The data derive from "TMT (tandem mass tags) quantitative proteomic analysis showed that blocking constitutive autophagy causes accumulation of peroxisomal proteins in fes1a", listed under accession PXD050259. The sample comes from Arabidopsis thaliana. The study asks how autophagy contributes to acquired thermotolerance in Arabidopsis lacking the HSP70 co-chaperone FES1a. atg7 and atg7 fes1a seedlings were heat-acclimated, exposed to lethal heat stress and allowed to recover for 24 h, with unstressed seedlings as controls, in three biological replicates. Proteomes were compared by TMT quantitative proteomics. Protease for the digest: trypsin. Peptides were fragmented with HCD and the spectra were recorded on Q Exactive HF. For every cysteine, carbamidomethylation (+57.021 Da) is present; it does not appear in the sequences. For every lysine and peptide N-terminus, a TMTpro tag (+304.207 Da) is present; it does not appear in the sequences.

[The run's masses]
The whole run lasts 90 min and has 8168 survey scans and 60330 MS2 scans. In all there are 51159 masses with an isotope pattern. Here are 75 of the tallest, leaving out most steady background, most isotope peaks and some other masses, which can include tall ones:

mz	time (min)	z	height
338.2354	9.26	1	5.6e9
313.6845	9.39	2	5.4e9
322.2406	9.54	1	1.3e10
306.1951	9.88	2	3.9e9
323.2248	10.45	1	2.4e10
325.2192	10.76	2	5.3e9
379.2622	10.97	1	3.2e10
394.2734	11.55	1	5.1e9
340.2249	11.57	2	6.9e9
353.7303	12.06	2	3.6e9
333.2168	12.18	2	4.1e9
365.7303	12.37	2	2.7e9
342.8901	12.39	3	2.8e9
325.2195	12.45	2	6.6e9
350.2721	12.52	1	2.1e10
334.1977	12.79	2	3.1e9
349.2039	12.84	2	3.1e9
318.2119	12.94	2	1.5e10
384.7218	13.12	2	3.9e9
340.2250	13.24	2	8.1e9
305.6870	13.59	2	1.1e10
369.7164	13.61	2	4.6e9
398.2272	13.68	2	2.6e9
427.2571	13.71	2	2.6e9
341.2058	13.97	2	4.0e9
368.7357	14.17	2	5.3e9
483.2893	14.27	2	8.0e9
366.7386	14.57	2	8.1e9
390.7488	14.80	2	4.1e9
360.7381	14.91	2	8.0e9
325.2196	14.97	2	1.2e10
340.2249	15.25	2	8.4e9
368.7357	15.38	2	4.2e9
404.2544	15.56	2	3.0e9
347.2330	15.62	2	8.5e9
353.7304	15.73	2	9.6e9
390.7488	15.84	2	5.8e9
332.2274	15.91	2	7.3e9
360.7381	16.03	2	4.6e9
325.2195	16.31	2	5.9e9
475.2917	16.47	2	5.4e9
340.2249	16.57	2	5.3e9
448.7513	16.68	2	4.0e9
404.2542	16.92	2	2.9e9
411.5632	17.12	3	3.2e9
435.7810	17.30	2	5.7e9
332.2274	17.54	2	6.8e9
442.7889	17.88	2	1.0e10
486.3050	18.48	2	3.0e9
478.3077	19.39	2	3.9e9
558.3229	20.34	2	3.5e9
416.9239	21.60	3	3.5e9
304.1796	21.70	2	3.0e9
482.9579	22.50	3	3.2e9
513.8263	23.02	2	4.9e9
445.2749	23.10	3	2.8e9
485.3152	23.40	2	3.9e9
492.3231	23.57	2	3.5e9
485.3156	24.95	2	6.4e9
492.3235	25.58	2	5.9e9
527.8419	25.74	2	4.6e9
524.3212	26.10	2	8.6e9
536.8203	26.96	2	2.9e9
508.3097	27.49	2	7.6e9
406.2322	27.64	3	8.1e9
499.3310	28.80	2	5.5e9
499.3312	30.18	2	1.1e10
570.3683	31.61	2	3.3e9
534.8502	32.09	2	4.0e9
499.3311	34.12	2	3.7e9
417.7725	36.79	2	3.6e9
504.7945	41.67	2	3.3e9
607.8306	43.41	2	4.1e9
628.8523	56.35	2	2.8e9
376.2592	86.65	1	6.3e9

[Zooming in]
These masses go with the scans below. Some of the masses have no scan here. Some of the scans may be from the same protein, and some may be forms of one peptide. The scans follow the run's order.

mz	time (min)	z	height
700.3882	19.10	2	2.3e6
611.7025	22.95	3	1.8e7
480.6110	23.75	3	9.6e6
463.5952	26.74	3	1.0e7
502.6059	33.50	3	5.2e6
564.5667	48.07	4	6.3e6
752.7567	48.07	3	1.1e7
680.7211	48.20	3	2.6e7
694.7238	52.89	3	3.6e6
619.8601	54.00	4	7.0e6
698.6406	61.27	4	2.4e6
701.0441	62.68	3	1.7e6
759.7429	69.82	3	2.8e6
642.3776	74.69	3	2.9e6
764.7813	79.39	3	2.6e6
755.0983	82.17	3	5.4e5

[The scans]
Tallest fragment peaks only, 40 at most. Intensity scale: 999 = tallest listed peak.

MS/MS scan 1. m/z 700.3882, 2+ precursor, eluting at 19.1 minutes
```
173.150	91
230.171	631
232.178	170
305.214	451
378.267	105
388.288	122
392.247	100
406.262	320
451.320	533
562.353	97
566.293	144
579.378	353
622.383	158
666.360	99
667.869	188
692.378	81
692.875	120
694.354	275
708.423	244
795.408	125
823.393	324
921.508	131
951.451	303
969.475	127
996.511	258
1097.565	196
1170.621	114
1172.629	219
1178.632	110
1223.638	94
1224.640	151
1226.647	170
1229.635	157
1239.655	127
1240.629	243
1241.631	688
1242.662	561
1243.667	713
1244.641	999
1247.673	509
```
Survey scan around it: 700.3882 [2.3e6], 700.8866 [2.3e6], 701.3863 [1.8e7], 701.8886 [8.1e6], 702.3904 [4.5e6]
Proposed peptides: {"SSPSDNGK": "55%"}
Peak identities: 305.21 = whole tag, 392.25 = b1, 451.32 = y1, 622.38 = y3, 921.51 = y6

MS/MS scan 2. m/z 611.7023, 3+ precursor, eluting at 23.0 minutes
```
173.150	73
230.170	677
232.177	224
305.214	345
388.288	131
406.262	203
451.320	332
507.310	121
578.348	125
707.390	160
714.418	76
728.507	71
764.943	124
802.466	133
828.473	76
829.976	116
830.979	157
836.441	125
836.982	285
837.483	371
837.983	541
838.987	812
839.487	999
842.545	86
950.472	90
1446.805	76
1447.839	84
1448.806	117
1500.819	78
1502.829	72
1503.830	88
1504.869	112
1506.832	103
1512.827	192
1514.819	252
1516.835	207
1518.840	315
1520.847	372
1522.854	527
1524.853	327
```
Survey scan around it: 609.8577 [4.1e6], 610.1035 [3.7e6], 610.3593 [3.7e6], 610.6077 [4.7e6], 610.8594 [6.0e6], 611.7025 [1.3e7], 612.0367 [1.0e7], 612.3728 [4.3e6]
Proposed peptides: {"TTAEENKK": "90%"}
Peak identities: 305.21 = whole tag, 406.26 = b1, 451.32 = y1, 507.31 = b2, 578.35 = b3, 707.39 = b4, 714.42 = y7++, 950.47 = b6

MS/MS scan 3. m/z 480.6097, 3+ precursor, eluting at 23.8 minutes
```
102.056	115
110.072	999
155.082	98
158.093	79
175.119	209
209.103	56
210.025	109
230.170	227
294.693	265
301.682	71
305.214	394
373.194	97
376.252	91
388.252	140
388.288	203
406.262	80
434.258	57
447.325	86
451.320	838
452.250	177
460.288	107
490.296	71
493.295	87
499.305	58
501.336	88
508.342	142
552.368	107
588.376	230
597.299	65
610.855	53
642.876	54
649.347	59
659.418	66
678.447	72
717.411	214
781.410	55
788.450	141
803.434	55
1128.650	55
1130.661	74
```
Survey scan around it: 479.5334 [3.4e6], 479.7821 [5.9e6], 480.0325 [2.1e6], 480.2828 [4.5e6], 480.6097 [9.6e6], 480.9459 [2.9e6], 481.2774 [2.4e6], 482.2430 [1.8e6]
Proposed peptides: {"M[+15.9949]ISEAHK": "99%"}
Peak identities: 102.06 = immonium E, 110.07 = immonium H, 209.10 = AH internal, 294.69 = y2++, 305.21 = whole tag, 451.32 = y1, 452.25 = b1, 501.34 = b2-CH4SO, 588.38 = y2, 659.42 = y3, 717.41 = b4-CH4SO, 781.41 = b4, 788.45 = b5-CH4SO

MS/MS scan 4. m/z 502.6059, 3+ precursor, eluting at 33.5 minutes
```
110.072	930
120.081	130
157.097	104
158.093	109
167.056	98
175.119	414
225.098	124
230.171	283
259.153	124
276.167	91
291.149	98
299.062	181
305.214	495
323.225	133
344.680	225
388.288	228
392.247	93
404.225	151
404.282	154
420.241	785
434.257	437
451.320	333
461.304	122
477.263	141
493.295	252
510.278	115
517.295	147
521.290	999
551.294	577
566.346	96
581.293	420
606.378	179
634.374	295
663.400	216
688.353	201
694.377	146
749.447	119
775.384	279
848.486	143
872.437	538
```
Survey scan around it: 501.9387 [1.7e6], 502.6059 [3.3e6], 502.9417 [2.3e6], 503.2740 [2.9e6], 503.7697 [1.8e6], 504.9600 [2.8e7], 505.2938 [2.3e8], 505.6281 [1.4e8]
Proposed peptides: {"DTIPSHFQTR": "99%"}
Peak identities: 110.07 = immonium H, 120.08 = immonium F, 158.09 = y1-NH3, 175.12 = y1, 225.10 = SH internal, 276.17 = y2, 305.21 = whole tag, 344.68 = y5++, 392.25 = a1, 404.23 = y3, 420.24 = b1, 493.30 = a2, 521.29 = b2, 551.29 = y4, 606.38 = a3, 634.37 = b3, 688.35 = y5, 775.38 = y6, 872.44 = y7

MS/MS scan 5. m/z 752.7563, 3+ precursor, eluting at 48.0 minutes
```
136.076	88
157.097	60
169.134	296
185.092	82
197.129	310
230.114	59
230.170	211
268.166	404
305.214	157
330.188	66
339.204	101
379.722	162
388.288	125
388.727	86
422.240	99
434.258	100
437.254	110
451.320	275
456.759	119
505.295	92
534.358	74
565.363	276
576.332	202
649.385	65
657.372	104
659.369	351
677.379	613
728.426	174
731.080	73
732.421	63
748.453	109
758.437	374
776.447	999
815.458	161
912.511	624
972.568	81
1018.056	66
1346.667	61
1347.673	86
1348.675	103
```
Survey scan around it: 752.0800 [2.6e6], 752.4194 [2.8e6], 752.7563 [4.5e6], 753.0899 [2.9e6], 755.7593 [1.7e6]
Proposed peptides: {"EAATVPVAATQPSYNK with an M+1 precursor": "98%"}
Peak identities: 136.08 = immonium Y, 157.10 = PS-CO internal, 169.13 = VP-CO internal, 185.09 = PS internal, 197.13 = VP internal, 230.11 = TQ internal, 268.17 = PVA internal, 305.21 = whole tag, 339.20 = PVAA internal, 434.26 = b1, 451.32 = y1, 456.76 = y5++, 505.30 = b2, 565.36 = y2, 576.33 = b3, 649.39 = a4, 659.37 = b4-H2O, 677.38 = b4, 728.43 = y3, 748.45 = a5, 758.44 = b5-H2O, 776.45 = b5, 815.46 = y4, 912.51 = y5, 972.57 = b7

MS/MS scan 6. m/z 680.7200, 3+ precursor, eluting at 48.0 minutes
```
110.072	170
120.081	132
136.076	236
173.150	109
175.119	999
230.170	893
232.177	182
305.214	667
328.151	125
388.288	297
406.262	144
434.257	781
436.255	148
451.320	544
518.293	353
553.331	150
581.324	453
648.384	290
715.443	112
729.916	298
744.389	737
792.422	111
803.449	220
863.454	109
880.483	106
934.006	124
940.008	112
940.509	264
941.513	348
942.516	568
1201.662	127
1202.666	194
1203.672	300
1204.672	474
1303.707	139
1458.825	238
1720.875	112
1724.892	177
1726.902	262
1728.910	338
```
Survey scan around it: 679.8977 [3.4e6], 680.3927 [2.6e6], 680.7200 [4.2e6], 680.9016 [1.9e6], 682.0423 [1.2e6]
Proposed peptides: {"EFPNAKPETLER with an M+1 precursor": "99%"}
Peak identities: 120.08 = immonium F, 175.12 = y1, 305.21 = whole tag, 328.15 = PET internal, 406.26 = a1, 434.26 = b1, 518.29 = y4, 553.33 = a2, 581.32 = b2, 648.38 = b6++, 715.44 = PNAK internal, 729.92 = y10++, 744.39 = y6, 792.42 = b4, 803.45 = y11++, 863.45 = b5, 1458.83 = y10

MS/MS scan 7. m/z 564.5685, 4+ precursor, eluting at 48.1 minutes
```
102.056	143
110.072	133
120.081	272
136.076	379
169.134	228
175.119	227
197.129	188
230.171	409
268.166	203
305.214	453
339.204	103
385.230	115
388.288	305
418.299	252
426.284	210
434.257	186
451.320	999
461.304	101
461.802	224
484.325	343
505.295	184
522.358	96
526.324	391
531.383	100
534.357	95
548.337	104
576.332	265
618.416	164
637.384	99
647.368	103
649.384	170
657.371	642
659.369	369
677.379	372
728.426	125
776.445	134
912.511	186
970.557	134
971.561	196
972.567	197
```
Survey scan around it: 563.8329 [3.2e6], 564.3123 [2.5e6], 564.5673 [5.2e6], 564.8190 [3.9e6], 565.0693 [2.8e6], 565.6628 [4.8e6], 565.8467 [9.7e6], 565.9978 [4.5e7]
Proposed peptides: {"EAATVPVAATQPSYNK": "99%"}
Peak identities: 102.06 = immonium E, 136.08 = immonium Y, 268.17 = PVA internal, 305.21 = whole tag, 339.20 = PVAA internal, 434.26 = b1, 451.32 = y1, 505.30 = b2, 548.34 = a3, 576.33 = b3, 649.38 = a4, 659.37 = b4-H2O, 677.38 = b4, 728.43 = y3, 776.45 = b5, 912.51 = y5, 972.57 = b7

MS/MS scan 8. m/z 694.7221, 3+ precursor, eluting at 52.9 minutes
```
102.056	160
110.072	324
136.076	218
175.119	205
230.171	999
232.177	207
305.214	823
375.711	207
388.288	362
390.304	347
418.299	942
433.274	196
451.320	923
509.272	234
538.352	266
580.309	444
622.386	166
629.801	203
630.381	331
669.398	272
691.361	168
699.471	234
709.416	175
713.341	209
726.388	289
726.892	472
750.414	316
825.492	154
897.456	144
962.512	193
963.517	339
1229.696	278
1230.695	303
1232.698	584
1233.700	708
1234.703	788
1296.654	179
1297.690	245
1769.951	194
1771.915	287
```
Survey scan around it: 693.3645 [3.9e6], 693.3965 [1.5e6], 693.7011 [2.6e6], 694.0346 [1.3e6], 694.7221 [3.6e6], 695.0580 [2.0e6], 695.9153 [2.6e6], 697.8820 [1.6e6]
Proposed peptides: {"LPDDRGEAVGVMSK": "90%"}
Peak identities: 102.06 = immonium E, 305.21 = whole tag, 390.30 = a1, 418.30 = b1, 451.32 = y1, 538.35 = y2, 630.38 = b3, 669.40 = y3, 726.89 = y11++, 825.49 = y5, 1297.69 = b10-NH3

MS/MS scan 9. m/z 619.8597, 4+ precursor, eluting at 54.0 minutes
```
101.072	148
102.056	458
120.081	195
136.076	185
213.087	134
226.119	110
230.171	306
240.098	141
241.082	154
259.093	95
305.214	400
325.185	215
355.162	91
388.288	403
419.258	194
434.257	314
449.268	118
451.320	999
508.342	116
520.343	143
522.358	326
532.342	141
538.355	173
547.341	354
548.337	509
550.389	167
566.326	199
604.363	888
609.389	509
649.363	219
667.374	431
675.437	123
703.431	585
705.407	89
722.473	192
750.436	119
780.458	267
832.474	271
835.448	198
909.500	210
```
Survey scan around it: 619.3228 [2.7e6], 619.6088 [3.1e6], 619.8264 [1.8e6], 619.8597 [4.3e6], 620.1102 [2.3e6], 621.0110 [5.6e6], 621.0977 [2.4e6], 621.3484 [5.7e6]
Proposed peptides: {"ELGVETDDKSALSAK with an M+1 precursor": "99%"}
Peak identities: 102.06 = immonium E, 305.21 = whole tag, 434.26 = b1, 451.32 = y1, 520.34 = KS internal, 522.36 = y2, 547.34 = b2, 548.34 = DK internal, 604.36 = b3, 609.39 = y3, 675.44 = a4, 703.43 = b4, 722.47 = y4, 832.47 = b5

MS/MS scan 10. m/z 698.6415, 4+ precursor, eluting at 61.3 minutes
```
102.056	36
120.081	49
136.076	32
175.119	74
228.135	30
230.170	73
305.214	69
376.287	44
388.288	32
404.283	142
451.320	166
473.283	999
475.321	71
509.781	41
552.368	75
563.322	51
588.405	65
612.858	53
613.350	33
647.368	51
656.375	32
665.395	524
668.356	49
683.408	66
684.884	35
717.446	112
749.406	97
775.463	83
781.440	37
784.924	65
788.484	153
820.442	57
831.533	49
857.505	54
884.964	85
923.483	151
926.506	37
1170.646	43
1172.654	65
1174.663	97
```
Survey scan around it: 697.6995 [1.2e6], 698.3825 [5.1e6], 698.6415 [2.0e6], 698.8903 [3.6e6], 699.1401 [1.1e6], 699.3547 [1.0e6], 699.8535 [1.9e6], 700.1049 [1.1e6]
Proposed peptides: {"GKDTDVSGEAAEIQVMTK": "99%"}
Peak identities: 102.06 = immonium E, 305.21 = whole tag, 451.32 = y1, 552.37 = y2, 563.32 = b5++, 612.86 = b6++, 647.37 = b7-H2O++, 656.38 = b7++, 665.40 = y3-H2O, 683.41 = y3, 684.88 = b8++, 749.41 = b9++, 784.92 = b10++, 820.44 = b11++, 884.96 = b12++

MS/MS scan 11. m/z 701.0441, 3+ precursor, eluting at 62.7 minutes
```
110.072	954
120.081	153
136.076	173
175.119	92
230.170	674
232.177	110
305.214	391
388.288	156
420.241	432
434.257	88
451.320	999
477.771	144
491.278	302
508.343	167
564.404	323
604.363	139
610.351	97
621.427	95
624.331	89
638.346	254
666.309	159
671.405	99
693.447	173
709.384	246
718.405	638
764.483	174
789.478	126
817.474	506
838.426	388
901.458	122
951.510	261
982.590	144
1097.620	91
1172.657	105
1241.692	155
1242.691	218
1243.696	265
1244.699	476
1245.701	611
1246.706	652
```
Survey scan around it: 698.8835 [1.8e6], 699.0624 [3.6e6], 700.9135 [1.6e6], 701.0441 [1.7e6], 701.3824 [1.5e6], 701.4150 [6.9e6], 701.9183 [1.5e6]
Proposed peptides: {"EGLNVHFVDDYGK": "99%"}
Peak identities: 110.07 = immonium H, 120.08 = immonium F, 136.08 = immonium Y, 305.21 = whole tag, 434.26 = b1, 451.32 = y1, 477.77 = b6++, 491.28 = b2, 508.34 = y2, 604.36 = b3, 671.41 = y3, 718.41 = b4, 789.48 = a5, 817.47 = b5, 901.46 = y5

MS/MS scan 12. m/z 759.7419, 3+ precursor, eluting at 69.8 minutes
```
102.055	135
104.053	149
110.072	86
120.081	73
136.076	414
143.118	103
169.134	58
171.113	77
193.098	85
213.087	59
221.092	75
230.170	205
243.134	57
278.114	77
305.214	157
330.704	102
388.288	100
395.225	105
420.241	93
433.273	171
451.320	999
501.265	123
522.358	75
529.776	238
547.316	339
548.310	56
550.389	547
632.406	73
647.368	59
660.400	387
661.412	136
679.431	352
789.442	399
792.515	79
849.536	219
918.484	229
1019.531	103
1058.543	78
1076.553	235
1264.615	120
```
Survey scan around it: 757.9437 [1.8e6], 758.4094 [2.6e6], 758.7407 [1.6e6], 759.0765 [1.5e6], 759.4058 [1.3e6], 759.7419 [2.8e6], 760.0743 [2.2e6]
Proposed peptides: {"QNLEETGMGYGLEVK with an M+1 precursor": "99%"}
Peak identities: 102.06 = immonium E, 104.05 = immonium M, 136.08 = immonium Y, 143.12 = GL-CO internal, 171.11 = GL internal, 193.10 = GY-CO internal, 221.09 = GY internal, 243.13 = LE internal, 278.11 = GYG internal, 305.21 = whole tag, 433.27 = b1, 451.32 = y1, 547.32 = b2, 550.39 = y2, 632.41 = a3, 660.40 = b3, 679.43 = y3, 789.44 = b4, 792.52 = y4, 849.54 = y5, 918.48 = b5, 1019.53 = b6, 1058.54 = b7-H2O, 1076.55 = b7, 1264.62 = b9

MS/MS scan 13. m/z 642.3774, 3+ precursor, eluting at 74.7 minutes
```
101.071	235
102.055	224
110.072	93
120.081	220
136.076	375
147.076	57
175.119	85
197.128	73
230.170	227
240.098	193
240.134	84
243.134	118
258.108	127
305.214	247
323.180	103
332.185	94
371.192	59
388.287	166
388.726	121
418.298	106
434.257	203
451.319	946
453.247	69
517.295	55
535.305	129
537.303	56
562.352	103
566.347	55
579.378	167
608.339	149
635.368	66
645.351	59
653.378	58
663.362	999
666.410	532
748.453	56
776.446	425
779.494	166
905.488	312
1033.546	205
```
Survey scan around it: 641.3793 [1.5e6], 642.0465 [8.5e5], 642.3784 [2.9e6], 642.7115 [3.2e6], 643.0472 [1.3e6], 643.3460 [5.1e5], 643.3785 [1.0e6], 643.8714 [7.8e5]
Proposed peptides: {"ETQIEQLISQK": "99%"}
Peak identities: 101.07 = immonium Q, 102.06 = immonium E, 240.10 = EQ-H2O internal, 243.13 = IE internal, 258.11 = EQ internal, 305.21 = whole tag, 371.19 = QIE internal, 434.26 = b1, 451.32 = y1, 517.30 = b2-H2O, 535.31 = b2, 562.35 = y2-NH3, 579.38 = y2, 635.37 = a3, 645.35 = b3-H2O, 663.36 = b3, 666.41 = y3, 748.45 = a4, 776.45 = b4, 779.49 = y4, 905.49 = b5, 1033.55 = b6

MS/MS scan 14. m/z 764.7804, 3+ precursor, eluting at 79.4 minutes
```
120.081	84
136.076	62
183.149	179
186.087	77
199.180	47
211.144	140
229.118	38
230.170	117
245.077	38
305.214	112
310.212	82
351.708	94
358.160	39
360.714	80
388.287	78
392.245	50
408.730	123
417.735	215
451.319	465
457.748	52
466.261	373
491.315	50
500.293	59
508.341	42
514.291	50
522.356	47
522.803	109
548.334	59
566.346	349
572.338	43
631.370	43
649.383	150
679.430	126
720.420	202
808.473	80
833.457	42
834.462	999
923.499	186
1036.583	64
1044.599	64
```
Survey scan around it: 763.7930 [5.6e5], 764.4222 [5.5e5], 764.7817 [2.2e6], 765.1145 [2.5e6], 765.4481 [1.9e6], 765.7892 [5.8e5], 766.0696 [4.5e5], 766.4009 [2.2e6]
Proposed peptides: {"SVGTANPLVLIDEIDK": "99%"}
Peak identities: 183.15 = PL-CO internal, 186.09 = AN internal, 211.14 = PL internal, 229.12 = ID internal, 245.08 = DE internal, 305.21 = whole tag, 310.21 = PLV internal, 358.16 = IDE internal, 392.25 = b1, 451.32 = y1, 491.32 = b2, 548.33 = b3, 566.35 = y2, 631.37 = b4-H2O, 649.38 = b4, 679.43 = y3, 720.42 = b5, 808.47 = y4, 834.46 = b6, 923.50 = y5, 1036.58 = y6, 1044.60 = b8

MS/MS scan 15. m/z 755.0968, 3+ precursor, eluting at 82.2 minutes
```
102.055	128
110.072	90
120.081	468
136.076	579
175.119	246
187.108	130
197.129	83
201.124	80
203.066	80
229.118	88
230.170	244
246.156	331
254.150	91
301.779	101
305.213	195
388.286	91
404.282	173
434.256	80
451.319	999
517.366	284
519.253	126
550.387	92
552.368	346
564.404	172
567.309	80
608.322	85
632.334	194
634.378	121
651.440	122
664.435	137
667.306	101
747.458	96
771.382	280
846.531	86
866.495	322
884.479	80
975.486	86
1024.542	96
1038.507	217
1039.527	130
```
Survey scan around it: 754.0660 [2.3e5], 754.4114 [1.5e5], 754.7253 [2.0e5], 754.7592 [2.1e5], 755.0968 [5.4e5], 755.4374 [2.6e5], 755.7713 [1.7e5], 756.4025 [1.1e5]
Proposed peptides: {"ESSYIGTLIDDLVTK with an M+1 precursor": "99%"}
Peak identities: 102.06 = immonium E, 136.08 = immonium Y, 305.21 = whole tag, 434.26 = b1, 451.32 = y1, 552.37 = y2, 608.32 = b3, 651.44 = y3, 771.38 = b4, 884.48 = b5, 1024.54 = b7-H2O

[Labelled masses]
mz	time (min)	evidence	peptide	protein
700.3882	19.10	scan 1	SSPSDNGK (uncertain)	AT5G66420 protein (Q9FJZ7), if the peptide is right
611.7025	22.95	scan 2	TTAEENKK	AT5G66420 protein (Q9FJZ7)
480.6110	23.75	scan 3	M[+15.9949]ISEAHK	AT5G66420 protein (Q9FJZ7)
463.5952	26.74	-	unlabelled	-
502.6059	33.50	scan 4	DTIPSHFQTR	AT5G66420 protein (Q9FJZ7)
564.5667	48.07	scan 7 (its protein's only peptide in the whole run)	EAATVPVAATQPSYNK	Uncharacterized protein (A0A5S9YAR6) (rests on one peptide)
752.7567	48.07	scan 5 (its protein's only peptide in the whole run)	EAATVPVAATQPSYNK with an M+1 precursor	Uncharacterized protein (A0A5S9YAR6) (rests on one peptide)
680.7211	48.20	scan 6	EFPNAKPETLER with an M+1 precursor	AT5G66420 protein (Q9FJZ7)
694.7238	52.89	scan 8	LPDDRGEAVGVMSK	AT5G66420 protein (Q9FJZ7)
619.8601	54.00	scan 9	ELGVETDDKSALSAK with an M+1 precursor	LON1
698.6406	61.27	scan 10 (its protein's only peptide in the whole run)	GKDTDVSGEAAEIQVMTK	At3g05165 (rests on one peptide)
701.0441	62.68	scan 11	EGLNVHFVDDYGK	LON1
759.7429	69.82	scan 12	QNLEETGMGYGLEVK with an M+1 precursor	AT5G66420 protein (Q9FJZ7)
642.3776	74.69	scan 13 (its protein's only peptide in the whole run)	ETQIEQLISQK	SMC1 (rests on one peptide)
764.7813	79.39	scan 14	SVGTANPLVLIDEIDK	LON1
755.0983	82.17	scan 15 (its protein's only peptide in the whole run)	ESSYIGTLIDDLVTK with an M+1 precursor	tRNA uridine 5-carboxymethylaminomethyl modification enzyme C-terminal subdomain domain-containing protein (A0A178VS88) (rests on one peptide)

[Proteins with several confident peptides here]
- Scans 2, 3, 4, 6, 8 and 12: 6 peptides of AT5G66420 protein (At5g66420, Q9FJZ7). These scans cover residues 89-102, 316-325, 339-346, 470-481 and 609-630 of its 754 residues. Scan 1 may belong here too.
- Scans 9, 11 and 14: 3 peptides of Lon protease homolog 1, mitochondrial (LON1, P93655). These scans cover residues 345-359, 520-535 and 915-927 of its 940 residues.